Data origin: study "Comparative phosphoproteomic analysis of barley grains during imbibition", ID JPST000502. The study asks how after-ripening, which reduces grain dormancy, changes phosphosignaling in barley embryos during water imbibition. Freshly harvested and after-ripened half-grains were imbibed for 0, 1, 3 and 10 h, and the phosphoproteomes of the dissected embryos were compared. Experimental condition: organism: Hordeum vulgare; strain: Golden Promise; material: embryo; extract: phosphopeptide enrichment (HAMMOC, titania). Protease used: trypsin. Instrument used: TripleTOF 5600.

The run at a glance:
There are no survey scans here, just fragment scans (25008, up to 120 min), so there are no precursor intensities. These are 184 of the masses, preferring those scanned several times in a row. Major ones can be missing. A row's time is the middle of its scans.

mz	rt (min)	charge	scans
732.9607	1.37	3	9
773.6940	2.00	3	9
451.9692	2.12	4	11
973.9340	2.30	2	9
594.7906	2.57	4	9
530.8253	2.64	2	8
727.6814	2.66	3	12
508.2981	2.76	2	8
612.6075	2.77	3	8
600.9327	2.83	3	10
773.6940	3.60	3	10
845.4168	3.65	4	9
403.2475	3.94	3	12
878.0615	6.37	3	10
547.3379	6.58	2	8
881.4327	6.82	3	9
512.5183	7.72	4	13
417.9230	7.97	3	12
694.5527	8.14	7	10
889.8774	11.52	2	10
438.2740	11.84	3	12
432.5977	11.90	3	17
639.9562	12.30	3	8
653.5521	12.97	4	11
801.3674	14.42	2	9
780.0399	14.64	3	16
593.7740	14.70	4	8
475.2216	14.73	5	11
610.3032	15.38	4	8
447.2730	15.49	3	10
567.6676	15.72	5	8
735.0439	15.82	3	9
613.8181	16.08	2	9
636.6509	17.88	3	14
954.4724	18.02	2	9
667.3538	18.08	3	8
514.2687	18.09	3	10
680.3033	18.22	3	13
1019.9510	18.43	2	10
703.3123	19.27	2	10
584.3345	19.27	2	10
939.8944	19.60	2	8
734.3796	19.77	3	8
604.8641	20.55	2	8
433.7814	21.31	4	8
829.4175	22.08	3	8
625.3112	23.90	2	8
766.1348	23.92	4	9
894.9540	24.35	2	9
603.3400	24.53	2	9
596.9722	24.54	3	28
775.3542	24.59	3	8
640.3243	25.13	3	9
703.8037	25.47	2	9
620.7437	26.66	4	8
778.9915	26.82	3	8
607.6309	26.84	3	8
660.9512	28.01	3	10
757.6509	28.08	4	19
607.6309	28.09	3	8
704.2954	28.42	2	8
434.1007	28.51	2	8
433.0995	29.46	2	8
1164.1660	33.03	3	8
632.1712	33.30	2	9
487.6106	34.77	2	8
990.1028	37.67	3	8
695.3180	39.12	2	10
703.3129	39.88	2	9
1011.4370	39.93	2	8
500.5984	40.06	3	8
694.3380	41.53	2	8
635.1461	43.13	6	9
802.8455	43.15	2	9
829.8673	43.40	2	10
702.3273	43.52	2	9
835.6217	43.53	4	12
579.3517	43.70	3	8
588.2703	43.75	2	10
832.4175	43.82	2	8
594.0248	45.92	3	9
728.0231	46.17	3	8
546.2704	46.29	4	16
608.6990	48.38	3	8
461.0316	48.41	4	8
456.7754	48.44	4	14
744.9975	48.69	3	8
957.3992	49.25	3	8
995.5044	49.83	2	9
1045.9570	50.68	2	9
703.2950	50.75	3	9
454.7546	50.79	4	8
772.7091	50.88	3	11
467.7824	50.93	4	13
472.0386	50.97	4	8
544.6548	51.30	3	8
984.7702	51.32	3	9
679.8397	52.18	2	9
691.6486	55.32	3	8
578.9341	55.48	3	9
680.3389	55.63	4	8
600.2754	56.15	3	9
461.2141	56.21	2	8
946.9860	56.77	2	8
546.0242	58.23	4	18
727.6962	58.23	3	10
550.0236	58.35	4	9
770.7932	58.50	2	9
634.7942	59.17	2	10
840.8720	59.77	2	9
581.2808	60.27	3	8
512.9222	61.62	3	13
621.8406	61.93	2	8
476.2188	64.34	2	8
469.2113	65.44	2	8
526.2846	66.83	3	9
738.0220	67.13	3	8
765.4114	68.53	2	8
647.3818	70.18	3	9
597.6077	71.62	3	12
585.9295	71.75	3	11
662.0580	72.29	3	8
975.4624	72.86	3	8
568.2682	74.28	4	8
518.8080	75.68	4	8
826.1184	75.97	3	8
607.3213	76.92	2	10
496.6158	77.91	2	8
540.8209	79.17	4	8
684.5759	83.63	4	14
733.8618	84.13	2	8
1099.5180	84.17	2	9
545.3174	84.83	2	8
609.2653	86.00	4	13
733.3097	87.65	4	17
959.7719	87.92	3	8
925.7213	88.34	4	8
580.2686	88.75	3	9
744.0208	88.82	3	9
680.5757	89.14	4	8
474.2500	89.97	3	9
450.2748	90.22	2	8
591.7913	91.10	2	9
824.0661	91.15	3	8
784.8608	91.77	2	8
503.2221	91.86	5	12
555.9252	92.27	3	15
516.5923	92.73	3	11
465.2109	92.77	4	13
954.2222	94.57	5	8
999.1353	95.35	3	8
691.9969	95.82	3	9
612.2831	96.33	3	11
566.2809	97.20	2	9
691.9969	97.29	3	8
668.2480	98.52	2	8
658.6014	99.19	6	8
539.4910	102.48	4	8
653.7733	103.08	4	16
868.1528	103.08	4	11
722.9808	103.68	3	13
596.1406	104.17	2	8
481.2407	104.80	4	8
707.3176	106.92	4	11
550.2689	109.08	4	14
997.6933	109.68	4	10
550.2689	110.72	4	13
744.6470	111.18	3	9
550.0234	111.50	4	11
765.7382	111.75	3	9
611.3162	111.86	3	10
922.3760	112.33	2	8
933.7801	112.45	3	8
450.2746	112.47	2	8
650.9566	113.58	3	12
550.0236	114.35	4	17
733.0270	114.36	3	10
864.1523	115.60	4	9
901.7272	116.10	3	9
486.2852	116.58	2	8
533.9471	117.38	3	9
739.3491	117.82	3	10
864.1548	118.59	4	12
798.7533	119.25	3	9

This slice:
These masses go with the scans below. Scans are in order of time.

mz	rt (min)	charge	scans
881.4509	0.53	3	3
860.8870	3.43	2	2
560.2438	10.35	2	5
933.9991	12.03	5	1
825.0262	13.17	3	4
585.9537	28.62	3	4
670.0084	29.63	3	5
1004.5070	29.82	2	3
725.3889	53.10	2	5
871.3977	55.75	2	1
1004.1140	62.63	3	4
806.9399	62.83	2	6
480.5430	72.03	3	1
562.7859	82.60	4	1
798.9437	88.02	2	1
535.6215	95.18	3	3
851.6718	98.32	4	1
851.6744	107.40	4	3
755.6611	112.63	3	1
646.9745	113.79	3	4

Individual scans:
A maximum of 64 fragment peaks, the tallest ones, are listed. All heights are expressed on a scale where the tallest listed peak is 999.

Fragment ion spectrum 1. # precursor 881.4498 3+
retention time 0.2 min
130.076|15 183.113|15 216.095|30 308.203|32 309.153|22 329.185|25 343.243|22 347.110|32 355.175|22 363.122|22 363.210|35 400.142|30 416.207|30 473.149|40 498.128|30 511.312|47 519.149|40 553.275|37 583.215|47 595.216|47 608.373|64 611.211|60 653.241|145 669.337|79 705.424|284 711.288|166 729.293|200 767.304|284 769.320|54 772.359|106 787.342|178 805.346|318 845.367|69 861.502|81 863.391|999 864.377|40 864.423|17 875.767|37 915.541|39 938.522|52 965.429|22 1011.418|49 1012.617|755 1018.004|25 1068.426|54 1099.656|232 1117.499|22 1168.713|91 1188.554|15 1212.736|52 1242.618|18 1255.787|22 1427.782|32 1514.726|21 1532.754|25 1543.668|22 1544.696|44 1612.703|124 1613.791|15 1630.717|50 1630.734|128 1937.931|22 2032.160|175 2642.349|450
Fragment matches:
| m/z | ion |
|---|---|
| 1012.617 | y10 |
| 2642.349 | parent |
| 705.424 | y7 |
| 767.304 | b6 |
| 1099.656 | y11 |
| 1630.734 | b14 |
| 1612.703 | b14-H2O |
| 772.359 | b13^2+ |
| 669.337 | b6-H3PO4 |
| 608.373 | y6 |
| 1212.736 | y12 |
| 938.522 | y18^2+ |
| 1011.418 | b8 |
| 864.377 | b7 |
| 875.767 | parent-NH3^3+ |
| 329.185 | SQL internal |
| 1018.004 | b18^2+ |
| 1532.754 | b14-H3PO4 |
| 355.175 | b3-NH3 |
| 1543.668 | b13 |
| 1937.931 | b17 |
Peptide call: RSQS(ph)DIPFGFSQLSPPLPPPAPVK
Confidence in the match: 65%
Runners-up: RS(ph)QSDIPFGFSQLSPPLPPPAPVK (confidence 25%)

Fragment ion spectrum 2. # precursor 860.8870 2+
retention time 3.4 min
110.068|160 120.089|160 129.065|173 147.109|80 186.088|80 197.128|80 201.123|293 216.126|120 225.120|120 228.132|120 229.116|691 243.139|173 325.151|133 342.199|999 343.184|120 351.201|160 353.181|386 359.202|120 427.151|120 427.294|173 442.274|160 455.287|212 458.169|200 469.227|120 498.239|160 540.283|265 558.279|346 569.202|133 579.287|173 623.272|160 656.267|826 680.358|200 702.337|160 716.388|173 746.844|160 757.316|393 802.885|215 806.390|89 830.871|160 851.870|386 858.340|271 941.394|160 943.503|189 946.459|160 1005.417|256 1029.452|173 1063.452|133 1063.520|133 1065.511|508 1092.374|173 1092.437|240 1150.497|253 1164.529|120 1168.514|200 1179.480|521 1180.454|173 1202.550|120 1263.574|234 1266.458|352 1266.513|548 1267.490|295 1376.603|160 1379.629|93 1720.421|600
Fragment matches:
| m/z | ion |
|---|---|
| 342.199 | b3 |
| 656.267 | y6 |
| 229.116 | b2 |
| 1266.513 | y12 |
| 1179.480 | y11 |
| 1065.511 | b10 |
| 757.316 | y7 |
| 851.870 | parent-H2O^2+ |
| 558.279 | y6-H3PO4 |
| 201.123 | a2 |
| 1005.417 | y9 |
| 1092.437 | y10 |
| 455.287 | b4 |
| 1168.514 | y12-H3PO4 |
| 458.169 | y4 |
| 427.294 | a4 |
| 716.388 | b7 |
| 946.459 | b9-H2O |
| 746.844 | y14^2+ |
Peptide call: VELLSSSM(ox)TTPTSS(ph)GK
Confidence in the match: 55%
Runners-up: VELLSSSM(ox)TTPTS(ph)SGK (confidence 40%)

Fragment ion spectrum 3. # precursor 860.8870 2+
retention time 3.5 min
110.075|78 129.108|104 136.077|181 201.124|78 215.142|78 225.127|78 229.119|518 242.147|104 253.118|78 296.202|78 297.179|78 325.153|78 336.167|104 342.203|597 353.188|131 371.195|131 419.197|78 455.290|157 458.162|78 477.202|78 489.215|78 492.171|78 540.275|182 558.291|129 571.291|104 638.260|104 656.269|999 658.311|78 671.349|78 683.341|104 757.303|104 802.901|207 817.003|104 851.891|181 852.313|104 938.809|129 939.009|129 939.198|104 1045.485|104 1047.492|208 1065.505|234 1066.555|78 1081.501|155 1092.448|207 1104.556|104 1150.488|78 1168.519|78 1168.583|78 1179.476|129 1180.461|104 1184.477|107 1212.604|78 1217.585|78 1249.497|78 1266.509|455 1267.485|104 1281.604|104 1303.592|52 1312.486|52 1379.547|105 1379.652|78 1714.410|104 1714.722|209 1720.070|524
Fragment matches:
| m/z | ion |
|---|---|
| 656.269 | y6 |
| 342.203 | b3 |
| 229.119 | b2 |
| 1266.509 | y12 |
| 1065.505 | b10 |
| 1047.492 | b10-H2O |
| 1092.448 | y10 |
| 851.891 | parent-H2O^2+ |
| 455.290 | b4 |
| 1081.501 | y11-H3PO4 |
| 558.291 | y6-H3PO4 |
| 1179.476 | y11 |
| 638.260 | y6-H2O |
| 757.303 | y7 |
| 1281.604 | y13-H3PO4 |
| 201.124 | a2 |
| 1168.519 | y12-H3PO4 |
| 458.162 | y4 |
Peptide call: VELLSSSM(ox)TTPTSS(ph)GK
Confidence in the match: 60%
Runners-up: VELLSSSM(ox)TTPTS(ph)SGK (confidence 40%)

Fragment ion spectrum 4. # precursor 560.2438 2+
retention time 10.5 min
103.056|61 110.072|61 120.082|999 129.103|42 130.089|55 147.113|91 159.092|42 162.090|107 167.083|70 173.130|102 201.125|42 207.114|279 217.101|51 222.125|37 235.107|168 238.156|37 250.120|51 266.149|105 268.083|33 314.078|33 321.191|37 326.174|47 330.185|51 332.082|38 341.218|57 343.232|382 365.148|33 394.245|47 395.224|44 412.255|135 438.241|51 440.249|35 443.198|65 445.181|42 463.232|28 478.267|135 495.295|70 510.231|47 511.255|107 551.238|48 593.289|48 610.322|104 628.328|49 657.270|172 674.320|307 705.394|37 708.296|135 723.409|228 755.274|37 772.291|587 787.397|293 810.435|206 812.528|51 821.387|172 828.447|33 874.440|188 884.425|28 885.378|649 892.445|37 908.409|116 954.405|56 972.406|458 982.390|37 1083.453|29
Fragment matches:
| m/z | ion |
|---|---|
| 120.082 | immonium F |
| 885.378 | y7 |
| 772.291 | y6 |
| 972.406 | y8 |
| 343.232 | y3 |
| 674.320 | y6-H3PO4 |
| 787.397 | y7-H3PO4 |
| 207.114 | a2 |
| 874.440 | y8-H3PO4 |
| 657.270 | y5 |
| 235.107 | b2 |
| 412.255 | y4-H3PO4 |
| 708.296 | y6-CH4SO |
| 908.409 | y8-CH4SO |
| 511.255 | parent-H3PO4^2+ |
| 173.130 | SI-CO internal |
| 147.113 | y1 |
| 443.198 | y7^2+ |
| 954.405 | y8-H2O |
| 130.089 | y1-NH3 |
| 330.185 | b3-H2O |
| 551.238 | parent-H2O^2+ |
| 510.231 | y4 |
| 129.103 | y1-H2O |
| 201.125 | SI internal |
| 755.274 | y6-NH3 |
Peptide call: FSIDM(ox)S(ph)PVK
Confidence in the match: 99%
Runners-up: nothing close

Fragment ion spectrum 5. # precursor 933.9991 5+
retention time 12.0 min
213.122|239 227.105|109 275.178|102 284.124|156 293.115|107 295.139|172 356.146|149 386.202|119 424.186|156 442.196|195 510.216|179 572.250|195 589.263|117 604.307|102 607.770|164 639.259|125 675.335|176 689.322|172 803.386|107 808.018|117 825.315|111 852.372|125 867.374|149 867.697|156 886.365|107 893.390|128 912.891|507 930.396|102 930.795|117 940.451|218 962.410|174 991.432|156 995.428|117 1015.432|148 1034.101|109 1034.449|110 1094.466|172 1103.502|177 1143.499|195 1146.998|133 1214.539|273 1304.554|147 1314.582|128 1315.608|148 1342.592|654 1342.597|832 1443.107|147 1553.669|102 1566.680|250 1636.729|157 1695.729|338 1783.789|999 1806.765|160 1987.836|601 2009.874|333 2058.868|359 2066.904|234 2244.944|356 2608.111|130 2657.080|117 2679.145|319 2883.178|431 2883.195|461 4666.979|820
Fragment matches:
| m/z | ion |
|---|---|
| 1783.789 | b14 |
| 1342.592 | b10 |
| 1987.836 | y16 |
| 912.891 | y15^2+ |
| 2883.178 | y25 |
| 2058.868 | y17 |
| 2244.944 | y19 |
| 1695.729 | y14 |
| 2009.874 | b16 |
| 2679.145 | b23 |
| 1214.539 | b9 |
| 1566.680 | y13 |
| 2066.904 | b17 |
| 940.451 | y8 |
| 442.196 | PNTE internal |
| 1143.499 | b8 |
| 572.250 | b8^2+ |
| 1103.502 | y9 |
| 675.335 | y6 |
| 1094.466 | y18^2+ |
| 689.322 | b5 |
| 607.770 | b9^2+ |
| 1806.765 | y15-H2O |
| 1636.729 | b13-H2O |
| 284.124 | PEG internal |
| 867.374 | y22^3+ |
| 356.146 | EPE internal |
| 1015.432 | b7 |
| 1304.554 | b22^2+ |
| 1146.998 | b19^2+ |
| 2608.111 | b22 |
| 852.372 | b6 |
| 639.259 | PEGPEE internal |
| 386.202 | y3-H2O |
| 808.018 | b20^3+ |
| 2657.080 | y23 |
| 1034.101 | b26^3+ |
| 227.105 | EP internal |
| 886.365 | y23^3+ |
| 803.386 | y7 |
| 293.115 | EY internal |
| 930.396 | parent-H2O^5+ |
| 1553.669 | b12 |
Peptide call: RHEHEYYQAQPNTEPEGPEEGEAYEEGDYQYHQAAEEQK
Confidence in the match: 99%
Runners-up: nothing close

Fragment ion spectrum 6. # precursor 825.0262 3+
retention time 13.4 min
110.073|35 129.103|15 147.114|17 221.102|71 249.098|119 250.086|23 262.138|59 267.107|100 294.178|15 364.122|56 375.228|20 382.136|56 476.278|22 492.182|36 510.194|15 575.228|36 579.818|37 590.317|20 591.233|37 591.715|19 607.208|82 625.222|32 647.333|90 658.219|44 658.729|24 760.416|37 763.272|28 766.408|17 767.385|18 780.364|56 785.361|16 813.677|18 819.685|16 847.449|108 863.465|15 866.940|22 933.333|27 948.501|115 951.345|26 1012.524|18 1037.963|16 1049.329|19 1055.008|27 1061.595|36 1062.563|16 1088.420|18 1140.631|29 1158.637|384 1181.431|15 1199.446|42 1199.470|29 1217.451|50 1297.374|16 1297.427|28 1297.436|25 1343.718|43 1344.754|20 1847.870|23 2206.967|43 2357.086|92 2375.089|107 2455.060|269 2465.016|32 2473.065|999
Fragment matches:
| m/z | ion |
|---|---|
| 2473.065 | parent |
| 1158.637 | y11 |
| 249.098 | b2-H2O |
| 948.501 | y9 |
| 847.449 | y8 |
| 267.107 | b2 |
| 647.333 | y6 |
| 607.208 | b5-H2O |
| 262.138 | y2 |
| 382.136 | b3 |
| 364.122 | b3-H2O |
| 1217.451 | b11-H3PO4 |
| 658.219 | b11^2+ |
| 1343.718 | y13 |
| 2206.967 | y20 |
| 579.818 | y11^2+ |
| 760.416 | y7 |
| 492.182 | b4-H2O |
| 1061.595 | y10 |
| 110.073 | immonium H |
| 625.222 | b5 |
| 1140.631 | y11-H2O |
| 1297.427 | b11-H2O |
| 1055.008 | y20-H3PO4^2+ |
| 476.278 | y4 |
| 590.317 | y5 |
| 375.228 | y3 |
| 147.114 | y1 |
| 1037.963 | y19-NH3^2+ |
| 129.103 | y1-H2O |
| 510.194 | b4 |
Peptide call: EHDQDS(ph)SNHGQPLTSLGNTIDK
Confidence in the match: 55%
Runners-up: EHDQDSS(ph)NHGQPLTSLGNTIDK (confidence 40%)

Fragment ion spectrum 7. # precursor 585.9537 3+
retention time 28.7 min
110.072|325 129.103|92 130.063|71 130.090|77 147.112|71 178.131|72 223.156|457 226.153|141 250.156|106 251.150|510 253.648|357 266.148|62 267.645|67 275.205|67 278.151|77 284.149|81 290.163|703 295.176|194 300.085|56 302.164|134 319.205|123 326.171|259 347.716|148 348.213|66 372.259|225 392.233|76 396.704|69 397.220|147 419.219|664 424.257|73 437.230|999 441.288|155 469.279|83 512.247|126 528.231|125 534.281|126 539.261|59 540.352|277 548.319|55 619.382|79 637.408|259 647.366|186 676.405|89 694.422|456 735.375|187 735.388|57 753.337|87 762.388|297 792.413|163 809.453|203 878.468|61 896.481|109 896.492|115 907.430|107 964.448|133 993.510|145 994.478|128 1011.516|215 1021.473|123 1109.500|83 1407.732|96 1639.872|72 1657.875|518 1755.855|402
Fragment matches:
| m/z | ion |
|---|---|
| 437.230 | b3 |
| 419.219 | b3-H2O |
| 251.150 | b2 |
| 223.156 | a2 |
| 694.422 | y7-H3PO4 |
| 1755.855 | parent |
| 110.072 | immonium H |
| 762.388 | b6 |
| 540.352 | y5-H3PO4 |
| 326.171 | PLD internal |
| 637.408 | y6-H3PO4 |
| 372.259 | y3 |
| 1011.516 | y10-H3PO4 |
| 809.453 | y8-H3PO4 |
| 735.375 | y6 |
| 647.366 | b5 |
| 792.413 | y7 |
| 441.288 | y4-H3PO4 |
| 347.716 | y7-H3PO4^2+ |
| 226.153 | PK internal |
| 964.448 | b8 |
| 994.478 | y9 |
| 534.281 | b4 |
| 512.247 | WPLD internal |
| 528.231 | PLDSD internal |
| 1021.473 | b9 |
| 319.205 | y6-H3PO4^2+ |
| 896.481 | y9-H3PO4 |
| 907.430 | y8 |
| 1407.732 | y13-H3PO4 |
| 129.103 | y1-H2O |
| 1109.500 | y10 |
| 147.112 | y1 |
| 396.704 | y7^2+ |
| 275.205 | y2 |
| 267.645 | b4^2+ |
| 539.261 | y4 |
Peptide call: HIWPLDSDGPVS(ph)PKK
Confidence in the match: 99%
Runners-up: nothing close

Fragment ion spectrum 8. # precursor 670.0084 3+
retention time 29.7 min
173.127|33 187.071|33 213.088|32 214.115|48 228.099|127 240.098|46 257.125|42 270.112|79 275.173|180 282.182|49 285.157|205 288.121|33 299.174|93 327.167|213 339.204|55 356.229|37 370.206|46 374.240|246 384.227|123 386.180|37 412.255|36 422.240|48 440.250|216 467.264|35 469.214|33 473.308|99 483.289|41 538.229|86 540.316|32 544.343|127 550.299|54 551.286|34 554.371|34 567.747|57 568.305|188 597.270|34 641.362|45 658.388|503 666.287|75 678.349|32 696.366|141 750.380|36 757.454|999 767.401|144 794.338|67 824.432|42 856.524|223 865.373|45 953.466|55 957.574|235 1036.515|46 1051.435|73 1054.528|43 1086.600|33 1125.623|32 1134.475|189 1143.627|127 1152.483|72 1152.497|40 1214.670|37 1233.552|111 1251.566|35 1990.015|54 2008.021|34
Fragment matches:
| m/z | ion |
|---|---|
| 757.454 | y8 |
| 658.388 | y7 |
| 374.240 | y4 |
| 957.574 | y10 |
| 856.524 | y9 |
| 440.250 | b5-H3PO4 |
| 327.167 | b4-H3PO4 |
| 285.157 | VNA internal |
| 1134.475 | b11-H2O |
| 568.305 | b6-H3PO4 |
| 275.173 | y3 |
| 767.401 | b8-H3PO4 |
| 696.366 | b7-H3PO4 |
| 544.343 | y6 |
| 228.099 | b3-H3PO4 |
| 1143.627 | y12 |
| 384.227 | VVNA internal |
| 1233.552 | b12-H2O |
| 473.308 | y5 |
| 538.229 | b5 |
| 666.287 | b6 |
| 1051.435 | b10 |
| 794.338 | b7 |
| 953.466 | b10-H3PO4 |
| 370.206 | LQQ internal |
| 641.362 | y7-NH3 |
| 865.373 | b8 |
| 1054.528 | b11-H3PO4 |
| 824.432 | b9-H3PO4 |
| 257.125 | QQ internal |
| 1152.497 | b11 |
| 356.229 | y4-H2O |
| 1214.670 | y13 |
| 1251.566 | b12 |
| 2008.021 | parent |
| 1086.600 | y11 |
| 288.121 | GET internal |
| 187.071 | GE internal |
| 1125.623 | y12-H2O |
Peptide call: TGS(ph)VLQQAGETVVNAVVGAK
Confidence in the match: 60%
Runners-up: T(ph)GSVLQQAGETVVNAVVGAK (confidence 35%)

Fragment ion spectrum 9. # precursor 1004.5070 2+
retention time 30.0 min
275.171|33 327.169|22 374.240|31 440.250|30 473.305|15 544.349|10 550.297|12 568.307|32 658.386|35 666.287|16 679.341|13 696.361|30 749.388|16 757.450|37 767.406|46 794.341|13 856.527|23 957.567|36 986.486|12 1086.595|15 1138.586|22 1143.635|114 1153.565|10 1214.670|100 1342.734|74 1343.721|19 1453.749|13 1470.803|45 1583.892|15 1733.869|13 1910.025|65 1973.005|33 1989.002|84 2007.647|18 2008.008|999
Fragment matches:
| m/z | ion |
|---|---|
| 2008.008 | parent |
| 1143.635 | y12 |
| 1214.670 | y13 |
| 1342.734 | y14 |
| 767.406 | b8-H3PO4 |
| 1470.803 | y15 |
| 757.450 | y8 |
| 957.567 | y10 |
| 658.386 | y7 |
| 275.171 | y3 |
| 568.307 | b6-H3PO4 |
| 374.240 | y4 |
| 440.250 | b5-H3PO4 |
| 696.361 | b7-H3PO4 |
| 856.527 | y9 |
| 327.169 | b4-H3PO4 |
| 666.287 | b6 |
| 1086.595 | y11 |
| 1583.892 | y16 |
| 473.305 | y5 |
| 794.341 | b7 |
| 1453.749 | y15-NH3 |
| 1733.869 | b17 |
| 544.349 | y6 |
| 1153.565 | b12-H3PO4 |
Peptide call: T(ph)GSVLQQAGETVVNAVVGAK
Confidence in the match: 55%
Runners-up: TGS(ph)VLQQAGETVVNAVVGAK (confidence 45%)

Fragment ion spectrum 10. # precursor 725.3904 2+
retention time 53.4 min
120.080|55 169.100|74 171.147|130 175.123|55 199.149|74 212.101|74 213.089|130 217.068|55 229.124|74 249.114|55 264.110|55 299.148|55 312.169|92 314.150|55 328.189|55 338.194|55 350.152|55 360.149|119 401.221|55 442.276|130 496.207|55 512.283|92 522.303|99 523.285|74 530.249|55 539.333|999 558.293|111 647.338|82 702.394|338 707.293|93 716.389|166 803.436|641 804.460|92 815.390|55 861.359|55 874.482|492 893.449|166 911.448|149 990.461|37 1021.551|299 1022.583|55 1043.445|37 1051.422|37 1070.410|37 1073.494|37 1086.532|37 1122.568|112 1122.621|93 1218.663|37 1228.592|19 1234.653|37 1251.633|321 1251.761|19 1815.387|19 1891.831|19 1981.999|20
Fragment matches:
| m/z | ion |
|---|---|
| 539.333 | y5 |
| 803.436 | y7 |
| 874.482 | y8 |
| 702.394 | y6 |
| 1251.633 | y11 |
| 1021.551 | y9 |
| 716.389 | parent-H2O^2+ |
| 893.449 | b8-H2O |
| 911.448 | b8 |
| 171.147 | a2 |
| 442.276 | y4 |
| 558.293 | b5-H2O |
| 522.303 | y5-NH3 |
| 647.338 | b6 |
| 120.080 | immonium F |
| 328.189 | b3 |
| 1218.663 | b11 |
Peptide call: VVETFATYPPLGR
Confidence in the match: 99%
Runners-up: nothing close

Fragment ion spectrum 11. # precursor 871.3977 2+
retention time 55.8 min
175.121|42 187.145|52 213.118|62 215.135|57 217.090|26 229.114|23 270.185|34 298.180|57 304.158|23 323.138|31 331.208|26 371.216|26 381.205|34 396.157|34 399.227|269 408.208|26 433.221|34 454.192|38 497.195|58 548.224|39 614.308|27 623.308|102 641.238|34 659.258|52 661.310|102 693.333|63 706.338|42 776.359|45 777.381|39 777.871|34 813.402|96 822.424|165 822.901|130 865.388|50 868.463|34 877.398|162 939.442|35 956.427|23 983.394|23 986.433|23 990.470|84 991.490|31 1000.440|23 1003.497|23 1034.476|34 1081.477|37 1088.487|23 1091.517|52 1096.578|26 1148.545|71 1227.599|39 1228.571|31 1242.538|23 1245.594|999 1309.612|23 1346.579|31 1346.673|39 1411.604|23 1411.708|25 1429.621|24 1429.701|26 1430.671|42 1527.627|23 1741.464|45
Fragment matches:
| m/z | ion |
|---|---|
| 1245.594 | y11 |
| 399.227 | b4-H3PO4 |
| 822.424 | parent-H3PO4^2+ |
| 877.398 | y7 |
| 623.308 | y11^2+ |
| 661.310 | y5 |
| 990.470 | y8 |
| 1148.545 | y10 |
| 497.195 | b4 |
| 215.135 | b2 |
| 298.180 | b3-H3PO4 |
| 187.145 | a2 |
| 1091.517 | y9 |
| 175.121 | y1 |
| 548.224 | y4 |
| 1227.599 | y11-H2O |
| 1081.477 | b10 |
| 868.463 | b9-H3PO4 |
| 396.157 | b3 |
| 1228.571 | y11-NH3 |
| 614.308 | y11-H2O^2+ |
| 1096.578 | b11-H3PO4 |
| 1429.701 | y13-H3PO4 |
| 304.158 | y2 |
| 1309.612 | b12 |
| 1527.627 | y13 |
Peptide call: TLT(ph)TPGTLTDLDEER
Confidence in the match: 85%
Runners-up: TLTT(ph)PGTLTDLDEER (confidence 10%); T(ph)LTTPGTLTDLDEER (confidence 5%)

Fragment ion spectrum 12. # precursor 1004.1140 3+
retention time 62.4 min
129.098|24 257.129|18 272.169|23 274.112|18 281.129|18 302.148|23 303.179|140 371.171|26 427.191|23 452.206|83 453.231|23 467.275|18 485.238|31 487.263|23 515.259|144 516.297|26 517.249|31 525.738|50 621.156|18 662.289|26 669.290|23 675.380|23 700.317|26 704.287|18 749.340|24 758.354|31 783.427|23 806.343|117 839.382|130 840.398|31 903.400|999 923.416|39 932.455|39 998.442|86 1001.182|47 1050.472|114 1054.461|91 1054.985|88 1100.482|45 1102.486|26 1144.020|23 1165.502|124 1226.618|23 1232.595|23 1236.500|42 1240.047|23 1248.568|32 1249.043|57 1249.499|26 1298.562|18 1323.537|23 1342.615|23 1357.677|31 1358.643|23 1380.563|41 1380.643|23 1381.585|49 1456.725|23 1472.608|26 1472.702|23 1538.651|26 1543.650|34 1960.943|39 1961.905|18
Fragment matches:
| m/z | ion |
|---|---|
| 903.400 | y8 |
| 515.259 | y4 |
| 303.179 | y2 |
| 1165.502 | y10 |
| 806.343 | y7 |
| 1050.472 | y9 |
| 1054.461 | b20^2+ |
| 998.442 | parent-NH3^3+ |
| 452.206 | y8^2+ |
| 525.738 | y9^2+ |
| 1380.563 | y13 |
| 923.416 | b18^2+ |
| 485.238 | b5-H2O |
| 1357.677 | b12 |
| 1538.651 | y15 |
| 662.289 | y5 |
| 700.317 | b7-H3PO4 |
| 302.148 | FPG internal |
| 675.380 | PIHVLD internal |
| 1240.047 | b24-NH3^2+ |
| 1323.537 | y12 |
| 1472.702 | b13 |
Peptide call: SVQTSQS(ph)PIHVLDASGSADFPGSM(ox)PDQR
Confidence in the match: 55%
Runners-up: SVQTS(ph)QSPIHVLDASGSADFPGSM(ox)PDQR (confidence 15%); SVQT(ph)SQSPIHVLDASGSADFPGSM(ox)PDQR (confidence 5%); S(ph)VQTSQSPIHVLDASGSADFPGSM(ox)PDQR (confidence 5%)

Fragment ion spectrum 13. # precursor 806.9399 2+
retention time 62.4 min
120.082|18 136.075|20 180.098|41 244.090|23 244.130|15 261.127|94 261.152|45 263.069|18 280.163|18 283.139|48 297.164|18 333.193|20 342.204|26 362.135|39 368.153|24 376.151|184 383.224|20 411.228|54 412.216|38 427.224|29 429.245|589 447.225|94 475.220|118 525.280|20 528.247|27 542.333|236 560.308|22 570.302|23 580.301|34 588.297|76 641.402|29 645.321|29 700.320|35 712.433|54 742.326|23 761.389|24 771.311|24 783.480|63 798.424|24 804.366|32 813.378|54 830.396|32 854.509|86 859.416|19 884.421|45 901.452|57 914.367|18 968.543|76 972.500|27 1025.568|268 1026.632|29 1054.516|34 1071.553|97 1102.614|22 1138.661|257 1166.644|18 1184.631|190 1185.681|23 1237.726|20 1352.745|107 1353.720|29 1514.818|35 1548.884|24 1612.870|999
Fragment matches:
| m/z | ion |
|---|---|
| 1612.870 | parent |
| 429.245 | y4 |
| 1025.568 | y11 |
| 1138.661 | y12 |
| 542.333 | y5 |
| 1184.631 | b12 |
| 376.151 | b3 |
| 475.220 | b4 |
| 1352.745 | b14 |
| 1071.553 | b11 |
| 261.127 | b2 |
| 447.225 | a4 |
| 854.509 | y9 |
| 588.297 | b5 |
| 968.543 | y10 |
| 783.480 | y8 |
| 901.452 | b9 |
| 712.433 | y7 |
| 813.378 | b8-NH3 |
| 283.139 | PAN internal |
| 261.152 | y2 |
| 884.421 | b9-NH3 |
| 362.135 | M(ox)DV internal |
| 412.216 | y4-NH3 |
| 1054.516 | b11-NH3 |
| 830.396 | b8 |
| 645.321 | b6 |
| 641.402 | y6 |
| 972.500 | b10 |
| 798.424 | parent-NH3^2+ |
| 570.302 | b5-H2O |
| 560.308 | a5 |
| 1237.726 | y13 |
| 263.069 | M(ox)D internal |
| 1166.644 | b12-H2O |
| 244.130 | y2-NH3 |
Peptide call: LM(ox)DVLGNAAAVLPANK
Confidence in the match: 99%
Runners-up: nothing close

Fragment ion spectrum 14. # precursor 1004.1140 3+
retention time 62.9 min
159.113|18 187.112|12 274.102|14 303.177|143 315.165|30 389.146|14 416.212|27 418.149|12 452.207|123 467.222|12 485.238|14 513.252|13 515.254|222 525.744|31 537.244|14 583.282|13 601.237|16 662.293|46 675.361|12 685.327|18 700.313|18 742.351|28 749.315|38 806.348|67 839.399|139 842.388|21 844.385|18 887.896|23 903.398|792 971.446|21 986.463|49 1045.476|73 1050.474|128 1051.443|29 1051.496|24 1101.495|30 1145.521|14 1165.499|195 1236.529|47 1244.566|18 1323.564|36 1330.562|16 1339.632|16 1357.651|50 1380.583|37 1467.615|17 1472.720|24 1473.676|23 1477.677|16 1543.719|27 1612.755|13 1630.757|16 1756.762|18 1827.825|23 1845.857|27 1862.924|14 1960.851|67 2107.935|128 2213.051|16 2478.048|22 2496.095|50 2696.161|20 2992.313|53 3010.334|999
Fragment matches:
| m/z | ion |
|---|---|
| 3010.334 | parent |
| 903.398 | y8 |
| 515.254 | y4 |
| 1165.499 | y10 |
| 303.177 | y2 |
| 839.399 | y8-CH4SO |
| 1050.474 | y9 |
| 2107.935 | b20 |
| 452.207 | y8^2+ |
| 1045.476 | b20-H2O^2+ |
| 1960.851 | b19 |
| 806.348 | y7 |
| 2496.095 | b24 |
| 1357.651 | b12 |
| 986.463 | y9-CH4SO |
| 1236.529 | y11 |
| 662.293 | y5 |
| 749.315 | y6 |
| 1380.583 | y13 |
| 1323.564 | y12 |
| 525.744 | y9^2+ |
| 315.165 | b3 |
| 1101.495 | y10-CH4SO |
| 742.351 | y7-CH4SO |
| 416.212 | b4 |
| 1543.719 | b14 |
| 1845.857 | b18 |
| 1827.825 | b18-H2O |
| 887.896 | b17^2+ |
| 2478.048 | b24-H2O |
| 971.446 | parent-H3PO4^3+ |
| 2696.161 | y25 |
| 1756.762 | b17-H2O |
| 844.385 | b16^2+ |
| 700.313 | b7-H3PO4 |
| 159.113 | a2 |
| 685.327 | y6-CH4SO |
| 1244.566 | b11 |
| 1467.615 | y14 |
| 1630.757 | b15 |
| 1339.632 | b12-H2O |
| 2213.051 | y21 |
| 389.146 | PGSM(ox) internal |
| 1145.521 | b10 |
| 274.102 | DAS internal |
| 485.238 | b5-H2O |
| 1862.924 | b19-H3PO4 |
| 1612.755 | b15-H2O |
Peptide call: SVQTSQS(ph)PIHVLDASGSADFPGSM(ox)PDQR
Confidence in the match: 75%
Runners-up: SVQTS(ph)QSPIHVLDASGSADFPGSM(ox)PDQR (confidence 25%)

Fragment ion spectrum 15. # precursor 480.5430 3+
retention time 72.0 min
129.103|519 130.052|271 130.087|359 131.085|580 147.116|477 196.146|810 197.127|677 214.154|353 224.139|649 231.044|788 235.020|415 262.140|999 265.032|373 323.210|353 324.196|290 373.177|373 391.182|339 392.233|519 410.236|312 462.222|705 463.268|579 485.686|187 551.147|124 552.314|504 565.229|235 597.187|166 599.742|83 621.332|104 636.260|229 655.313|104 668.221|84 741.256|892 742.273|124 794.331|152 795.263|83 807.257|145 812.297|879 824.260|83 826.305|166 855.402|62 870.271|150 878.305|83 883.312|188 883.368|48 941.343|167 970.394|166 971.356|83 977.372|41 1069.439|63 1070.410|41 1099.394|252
Fragment matches:
| m/z | ion |
|---|---|
| 262.140 | y2 |
| 462.222 | y4 |
| 224.139 | b2-H2O |
| 129.103 | y1-H2O |
| 552.314 | b6-H2O |
| 373.177 | y3-H2O |
| 130.087 | y1-NH3 |
| 214.154 | a2 |
| 323.210 | b3-H2O |
| 391.182 | y3 |
| 410.236 | b4-H2O |
| 324.196 | b3-NH3 |
| 1099.394 | y8 |
| 941.343 | y6 |
| 599.742 | y9^2+ |
Peptide call: QLVSAAC(gsh)AEDK
Confidence in the match: 65%
Runners-up: nothing close

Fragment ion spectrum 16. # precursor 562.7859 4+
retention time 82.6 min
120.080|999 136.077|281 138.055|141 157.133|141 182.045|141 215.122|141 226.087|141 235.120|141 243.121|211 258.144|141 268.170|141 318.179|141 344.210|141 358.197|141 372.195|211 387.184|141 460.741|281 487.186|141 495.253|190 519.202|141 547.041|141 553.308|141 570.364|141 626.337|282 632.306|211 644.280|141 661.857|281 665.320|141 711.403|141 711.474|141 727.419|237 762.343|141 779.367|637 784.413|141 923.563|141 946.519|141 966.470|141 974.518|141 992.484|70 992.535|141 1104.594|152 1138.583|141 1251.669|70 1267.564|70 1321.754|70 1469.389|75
Fragment matches:
| m/z | ion |
|---|---|
| 120.080 | immonium F |
| 779.367 | y6 |
| 626.337 | b10^2+ |
| 136.077 | immonium Y |
| 661.857 | b11^2+ |
| 1104.594 | b9 |
| 258.144 | y2-NH3 |
| 762.343 | y6-NH3 |
| 1251.669 | b10 |
Peptide call: KREALETYIFAM(ox)FNENQK
Confidence in the match: 90%
Runners-up: nothing close

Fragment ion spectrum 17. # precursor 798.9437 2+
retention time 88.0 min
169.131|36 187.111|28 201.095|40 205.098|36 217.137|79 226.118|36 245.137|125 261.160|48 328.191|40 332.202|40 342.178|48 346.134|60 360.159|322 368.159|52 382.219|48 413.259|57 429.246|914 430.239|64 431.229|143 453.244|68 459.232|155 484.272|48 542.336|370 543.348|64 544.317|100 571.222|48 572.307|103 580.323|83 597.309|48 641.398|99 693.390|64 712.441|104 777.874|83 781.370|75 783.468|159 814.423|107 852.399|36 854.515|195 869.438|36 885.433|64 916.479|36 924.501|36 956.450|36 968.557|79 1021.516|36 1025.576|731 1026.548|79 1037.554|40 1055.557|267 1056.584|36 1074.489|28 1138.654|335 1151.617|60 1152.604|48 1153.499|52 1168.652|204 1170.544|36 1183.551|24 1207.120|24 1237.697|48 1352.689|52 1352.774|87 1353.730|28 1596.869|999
Against scan 13, the neutral mass is about 15.99 Da lighter. Shared peaks include that scan's y5, y6, y7, y8, y9, y10, y11 and y12. Moved by the same mass: that scan's b2 to 245.137, b3 to 360.159, b4 to 459.232, b5 to 572.307, b8 to 814.423.
Fragment matches:
| m/z | ion |
|---|---|
| 429.246 | y4 |
| 1025.576 | y11 |
| 542.336 | y5 |
| 1138.654 | y12 |
| 360.159 | b3 |
| 1055.557 | b11 |
| 1168.652 | b12 |
| 854.515 | y9 |
| 783.468 | y8 |
| 459.232 | b4 |
| 245.137 | b2 |
| 814.423 | b8 |
| 712.441 | y7 |
| 572.307 | b5 |
| 544.317 | a5 |
| 641.398 | y6 |
| 1352.774 | y14 |
| 217.137 | a2 |
| 968.557 | y10 |
| 885.433 | b9 |
| 1151.617 | b12-NH3 |
| 261.160 | y2 |
| 328.191 | DVL internal |
| 1037.554 | b11-H2O |
Peptide call: LMDVLGNAAAVLPANK
Confidence in the match: 99%
Runners-up: nothing close

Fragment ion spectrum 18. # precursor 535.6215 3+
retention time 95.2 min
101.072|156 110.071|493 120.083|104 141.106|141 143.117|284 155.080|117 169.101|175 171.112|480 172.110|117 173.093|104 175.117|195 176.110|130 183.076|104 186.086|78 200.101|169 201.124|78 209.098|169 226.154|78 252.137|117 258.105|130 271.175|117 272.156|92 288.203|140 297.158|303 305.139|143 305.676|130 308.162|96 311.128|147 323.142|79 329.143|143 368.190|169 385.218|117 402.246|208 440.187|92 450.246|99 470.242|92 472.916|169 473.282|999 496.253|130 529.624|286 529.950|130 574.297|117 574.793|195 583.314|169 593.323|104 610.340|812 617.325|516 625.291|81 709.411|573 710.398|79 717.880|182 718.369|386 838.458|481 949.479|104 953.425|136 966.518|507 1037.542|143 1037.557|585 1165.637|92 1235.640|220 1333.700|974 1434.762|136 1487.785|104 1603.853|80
Fragment matches:
| m/z | ion |
|---|---|
| 473.282 | y4 |
| 1333.700 | y12 |
| 610.340 | y5 |
| 709.411 | y6 |
| 966.518 | y8 |
| 110.071 | immonium H |
| 838.458 | y7 |
| 171.112 | b2 |
| 297.158 | y5-NH3^2+ |
| 529.624 | parent-H2O^3+ |
| 143.117 | a2 |
| 402.246 | y3 |
| 175.117 | y1 |
| 574.793 | y10-NH3^2+ |
| 717.880 | y13^2+ |
| 583.314 | y10^2+ |
| 101.072 | immonium Q |
| 1037.542 | y9 |
| 329.143 | AQE internal |
| 288.203 | y2 |
| 1434.762 | y13 |
| 305.676 | y5^2+ |
| 496.253 | PAQAQ internal |
| 529.950 | parent-NH3^3+ |
| 271.175 | y2-NH3 |
| 155.080 | AT-H2O internal |
| 385.218 | y3-NH3 |
| 574.297 | y10-H2O^2+ |
| 593.323 | y5-NH3 |
| 173.093 | AT internal |
| 949.479 | y8-NH3 |
| 1487.785 | y14-H2O |
| 272.156 | b3 |
| 625.291 | PAQAQE internal |
| 186.086 | AN internal |
Peptide call: VATPAQAQEVHANLR
Confidence in the match: 99%
Runners-up: nothing close

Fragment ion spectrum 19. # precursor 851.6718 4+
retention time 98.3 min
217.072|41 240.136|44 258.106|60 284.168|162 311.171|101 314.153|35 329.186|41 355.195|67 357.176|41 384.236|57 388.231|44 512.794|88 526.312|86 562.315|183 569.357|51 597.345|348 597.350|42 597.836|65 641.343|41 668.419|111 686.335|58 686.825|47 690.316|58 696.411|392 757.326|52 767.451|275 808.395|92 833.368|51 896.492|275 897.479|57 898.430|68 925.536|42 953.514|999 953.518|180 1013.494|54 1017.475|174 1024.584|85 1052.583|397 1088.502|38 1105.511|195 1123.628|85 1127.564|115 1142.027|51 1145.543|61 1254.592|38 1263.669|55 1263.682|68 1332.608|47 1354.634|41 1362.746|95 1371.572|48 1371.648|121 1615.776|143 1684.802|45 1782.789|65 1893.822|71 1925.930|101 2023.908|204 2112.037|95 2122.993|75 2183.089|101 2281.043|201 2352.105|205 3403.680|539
Fragment matches:
| m/z | ion |
|---|---|
| 3403.680 | parent |
| 1052.583 | b10 |
| 696.411 | b6 |
| 597.345 | b5 |
| 767.451 | b7 |
| 896.492 | b8 |
| 2352.105 | y21 |
| 2023.908 | y17 |
| 2281.043 | y20 |
| 1105.511 | y19^2+ |
| 562.315 | b11^2+ |
| 953.518 | b9 |
| 1017.475 | y9 |
| 284.168 | y2 |
| 1615.776 | y14 |
| 1371.648 | y12 |
| 1127.564 | y10-H2O |
| 668.419 | a6 |
| 1925.930 | y17-H3PO4 |
| 2183.089 | y20-H3PO4 |
| 2112.037 | b20-H2O |
| 1362.746 | b14-H2O |
| 808.395 | y14^2+ |
| 526.312 | b4 |
| 1024.584 | a10 |
| 1123.628 | b11 |
| 2122.993 | y18 |
| 1893.822 | y16-NH3 |
| 1263.682 | b13-H2O |
| 355.195 | PEK internal |
| 1782.789 | y15 |
| 597.836 | b12^2+ |
| 1145.543 | y10 |
| 258.106 | AEG internal |
| 690.316 | y6 |
| 686.335 | y12^2+ |
| 384.236 | b7^2+ |
| 1684.802 | y15-H3PO4 |
| 357.176 | VAEG internal |
| 641.343 | b13^2+ |
| 1354.634 | y25^2+ |
| 1254.592 | y23^2+ |
Peptide call: RQLQAVAEGVAASVLQS(ph)PFPEKPTEFSGDHK
Confidence in the match: 95%
Runners-up: nothing close

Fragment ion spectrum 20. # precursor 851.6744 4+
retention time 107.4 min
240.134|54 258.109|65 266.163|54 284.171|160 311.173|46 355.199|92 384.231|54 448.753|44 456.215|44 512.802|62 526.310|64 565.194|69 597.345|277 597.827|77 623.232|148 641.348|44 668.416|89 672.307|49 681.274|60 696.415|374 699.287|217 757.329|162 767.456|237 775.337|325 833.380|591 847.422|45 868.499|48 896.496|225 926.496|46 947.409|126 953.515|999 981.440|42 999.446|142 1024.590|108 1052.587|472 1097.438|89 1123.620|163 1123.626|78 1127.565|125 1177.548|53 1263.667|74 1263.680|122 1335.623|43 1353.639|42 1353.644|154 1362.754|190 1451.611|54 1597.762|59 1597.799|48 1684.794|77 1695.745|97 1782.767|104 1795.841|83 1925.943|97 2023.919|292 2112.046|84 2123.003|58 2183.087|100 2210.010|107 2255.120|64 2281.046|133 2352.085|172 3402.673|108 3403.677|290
The same precursor as scan 19, but 9 min later. A modification may sit on another residue here, which would move the fragments between the two sites. Shared peaks include that scan's b12^2+, b13^2+, y2, y15, y17, y18, y20 and y21.
Fragment matches:
| m/z | ion |
|---|---|
| 953.515 | b9 |
| 1052.587 | b10 |
| 696.415 | b6 |
| 2023.919 | y17 |
| 3403.677 | parent |
| 597.345 | b5 |
| 767.456 | b7 |
| 896.496 | b8 |
| 1362.754 | b14-H2O |
| 2352.085 | y21 |
| 1123.620 | b11 |
| 284.171 | y2 |
| 1353.644 | y12-H3PO4 |
| 999.446 | y9-H3PO4 |
| 2281.046 | y20 |
| 947.409 | y16-NH3^2+ |
| 1263.680 | b13-H2O |
| 1024.590 | a10 |
| 2210.010 | y19 |
| 1782.767 | y15 |
| 2183.087 | y20-H3PO4 |
| 1695.745 | y14 |
| 1925.943 | y17-H3PO4 |
| 355.199 | PEK internal |
| 1097.438 | y9 |
| 668.416 | a6 |
| 2112.046 | y19-H3PO4 |
| 597.827 | b12^2+ |
| 1684.794 | y15-H3PO4 |
| 258.109 | AEG internal |
| 526.310 | b4 |
| 1597.762 | y14-H3PO4 |
| 2123.003 | y18 |
| 266.163 | y2-H2O |
| 384.231 | b7^2+ |
| 1451.611 | y12 |
| 672.307 | y6-H3PO4 |
| 868.499 | a8 |
| 847.422 | parent-NH3^4+ |
| 448.753 | b8^2+ |
| 641.348 | b13^2+ |
| 456.215 | y4 |
Peptide call: RQLQAVAEGVAASVLQSPFPEKPTEFS(ph)GDHK
Confidence in the match: 90%
Runners-up: RQLQAVAEGVAASVLQSPFPEKPT(ph)EFSGDHK (confidence 10%)

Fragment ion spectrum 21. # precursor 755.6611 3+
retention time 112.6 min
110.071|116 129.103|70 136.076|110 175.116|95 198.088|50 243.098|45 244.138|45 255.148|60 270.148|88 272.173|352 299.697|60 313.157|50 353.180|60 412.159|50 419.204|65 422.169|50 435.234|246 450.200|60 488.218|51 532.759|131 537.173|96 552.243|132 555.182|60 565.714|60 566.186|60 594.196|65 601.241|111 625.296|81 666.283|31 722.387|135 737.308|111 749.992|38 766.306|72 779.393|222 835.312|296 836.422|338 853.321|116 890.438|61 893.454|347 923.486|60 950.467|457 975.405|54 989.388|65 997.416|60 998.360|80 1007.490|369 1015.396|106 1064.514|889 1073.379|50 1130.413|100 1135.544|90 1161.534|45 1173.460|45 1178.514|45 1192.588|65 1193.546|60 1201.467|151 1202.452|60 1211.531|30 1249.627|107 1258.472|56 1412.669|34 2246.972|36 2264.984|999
Fragment matches:
| m/z | ion |
|---|---|
| 1064.514 | y12 |
| 950.467 | y10 |
| 1007.490 | y11 |
| 272.173 | y2 |
| 893.454 | y9 |
| 836.422 | y8 |
| 835.312 | b9-H2O |
| 435.234 | y3 |
| 779.393 | y7 |
| 1201.467 | b13 |
| 722.387 | y6 |
| 552.243 | b13-H3PO4^2+ |
| 532.759 | y12^2+ |
| 853.321 | b9 |
| 601.241 | b13^2+ |
| 136.076 | immonium Y |
| 1130.413 | b12 |
| 537.173 | b5-H2O |
| 175.116 | y1 |
| 1135.544 | y13 |
| 625.296 | y15^2+ |
| 998.360 | b10-H2O |
| 1192.588 | y14 |
| 594.196 | b6-H2O |
| 255.148 | y2-NH3 |
| 353.180 | y6-NH3^2+ |
| 555.182 | b5 |
| 565.714 | b12^2+ |
| 997.416 | b23^2+ |
| 1258.472 | b14 |
| 488.218 | b11-H3PO4^2+ |
| 313.157 | b3-H3PO4 |
| 244.138 | b2 |
| 1173.460 | a13 |
| 749.992 | parent-NH3^3+ |
| 1412.669 | y16 |
| 666.283 | b17-H3PO4^2+ |
Peptide call: SRS(ph)GSGPGSYGGAGGGGGGSSLYPR
Confidence in the match: 85%
Runners-up: SRSGS(ph)GPGSYGGAGGGGGGSSLYPR (confidence 10%)

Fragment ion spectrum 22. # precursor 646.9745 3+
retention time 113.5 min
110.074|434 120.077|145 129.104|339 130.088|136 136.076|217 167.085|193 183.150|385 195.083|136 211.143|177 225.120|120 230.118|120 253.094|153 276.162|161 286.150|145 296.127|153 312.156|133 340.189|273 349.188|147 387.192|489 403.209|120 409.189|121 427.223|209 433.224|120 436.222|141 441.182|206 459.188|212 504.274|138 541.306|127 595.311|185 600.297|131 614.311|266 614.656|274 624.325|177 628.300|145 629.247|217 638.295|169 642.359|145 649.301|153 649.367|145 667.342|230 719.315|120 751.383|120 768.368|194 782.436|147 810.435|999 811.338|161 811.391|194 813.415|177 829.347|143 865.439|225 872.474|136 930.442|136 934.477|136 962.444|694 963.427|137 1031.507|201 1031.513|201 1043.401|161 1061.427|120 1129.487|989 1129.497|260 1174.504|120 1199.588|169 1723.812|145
Fragment matches:
| m/z | ion |
|---|---|
| 810.435 | b8 |
| 1129.487 | y9 |
| 387.192 | y3-H2O |
| 129.104 | y1-H2O |
| 340.189 | PIE internal |
| 614.311 | parent-H3PO4^3+ |
| 667.342 | y5 |
| 865.439 | y7 |
| 136.076 | immonium Y |
| 427.223 | PIES internal |
| 1031.507 | y9-H3PO4 |
| 768.368 | y6 |
| 595.311 | PIESPA internal |
| 813.415 | y15-H3PO4^2+ |
| 624.325 | b6-H2O |
| 1199.588 | y11-H3PO4 |
| 276.162 | y2 |
| 649.301 | y11^2+ |
| 628.300 | b12-NH3^2+ |
| 642.359 | b6 |
| 1723.812 | y15 |
| 504.274 | y4 |
| 130.088 | y1-NH3 |
| 934.477 | y8-H3PO4 |
| 600.297 | y11-H3PO4^2+ |
| 433.224 | y7^2+ |
Peptide call: SKPIESPAPS(ph)PTYVEEK
Confidence in the match: 90%
Runners-up: nothing close

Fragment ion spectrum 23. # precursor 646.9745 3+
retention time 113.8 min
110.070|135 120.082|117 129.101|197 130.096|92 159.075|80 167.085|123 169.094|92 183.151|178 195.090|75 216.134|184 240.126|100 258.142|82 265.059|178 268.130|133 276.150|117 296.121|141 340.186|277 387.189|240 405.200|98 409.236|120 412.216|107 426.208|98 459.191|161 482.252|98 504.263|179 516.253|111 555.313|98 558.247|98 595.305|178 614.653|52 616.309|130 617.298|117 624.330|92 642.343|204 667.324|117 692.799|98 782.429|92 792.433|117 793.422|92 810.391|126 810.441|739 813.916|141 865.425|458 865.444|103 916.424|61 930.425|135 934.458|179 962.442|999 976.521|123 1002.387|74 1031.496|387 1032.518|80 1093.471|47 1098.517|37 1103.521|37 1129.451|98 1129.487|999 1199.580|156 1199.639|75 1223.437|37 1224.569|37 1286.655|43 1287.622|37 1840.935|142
The same precursor as scan 22 and at about the same time. The peaks in common include that scan's b8, y4, y7 and y9.
Fragment matches:
| m/z | ion |
|---|---|
| 1129.487 | y9 |
| 810.441 | b8 |
| 865.425 | y7 |
| 1031.496 | y9-H3PO4 |
| 340.186 | PIE internal |
| 387.189 | y3-H2O |
| 642.343 | b6 |
| 129.101 | y1-H2O |
| 216.134 | b2 |
| 934.458 | y8-H3PO4 |
| 504.263 | y4 |
| 265.059 | PS(ph) internal |
| 595.305 | PIESPA internal |
| 1199.580 | y11-H3PO4 |
| 976.521 | b10-H3PO4 |
| 409.236 | b4-NH3 |
| 667.324 | y5 |
| 792.433 | b8-H2O |
| 516.253 | y9-H3PO4^2+ |
| 405.200 | y3 |
| 555.313 | b5 |
| 692.799 | y12^2+ |
| 624.330 | b6-H2O |
| 793.422 | b8-NH3 |
| 258.142 | y2-H2O |
Peptide call: SKPIESPAPS(ph)PTYVEEK
Confidence in the match: 99%
Runners-up: nothing close

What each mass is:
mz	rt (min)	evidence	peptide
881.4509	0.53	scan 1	RSQS(ph)DIPFGFSQLSPPLPPPAPVK (site uncertain)
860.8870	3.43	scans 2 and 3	VELLSSSM(ox)TTPTSS(ph)GK (site uncertain)
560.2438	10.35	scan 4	FSIDM(ox)S(ph)PVK
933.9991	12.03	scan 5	RHEHEYYQAQPNTEPEGPEEGEAYEEGDYQYHQAAEEQK
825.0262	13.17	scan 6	EHDQDS(ph)SNHGQPLTSLGNTIDK (site uncertain)
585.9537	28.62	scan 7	HIWPLDSDGPVS(ph)PKK
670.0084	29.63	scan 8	TGS(ph)VLQQAGETVVNAVVGAK (site uncertain)
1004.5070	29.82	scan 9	T(ph)GSVLQQAGETVVNAVVGAK (site uncertain)
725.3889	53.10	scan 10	VVETFATYPPLGR
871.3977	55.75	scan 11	TLT(ph)TPGTLTDLDEER (site uncertain)
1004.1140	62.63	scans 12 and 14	SVQTSQS(ph)PIHVLDASGSADFPGSM(ox)PDQR (site uncertain)
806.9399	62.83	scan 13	LM(ox)DVLGNAAAVLPANK
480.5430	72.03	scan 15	QLVSAAC(gsh)AEDK (uncertain)
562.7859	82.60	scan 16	KREALETYIFAM(ox)FNENQK
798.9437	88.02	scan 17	LMDVLGNAAAVLPANK
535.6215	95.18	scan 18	VATPAQAQEVHANLR
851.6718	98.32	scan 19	RQLQAVAEGVAASVLQS(ph)PFPEKPTEFSGDHK
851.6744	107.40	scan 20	RQLQAVAEGVAASVLQSPFPEKPTEFS(ph)GDHK (site uncertain)
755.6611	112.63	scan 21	SRS(ph)GSGPGSYGGAGGGGGGSSLYPR (site uncertain)
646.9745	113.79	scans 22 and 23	SKPIESPAPS(ph)PTYVEEK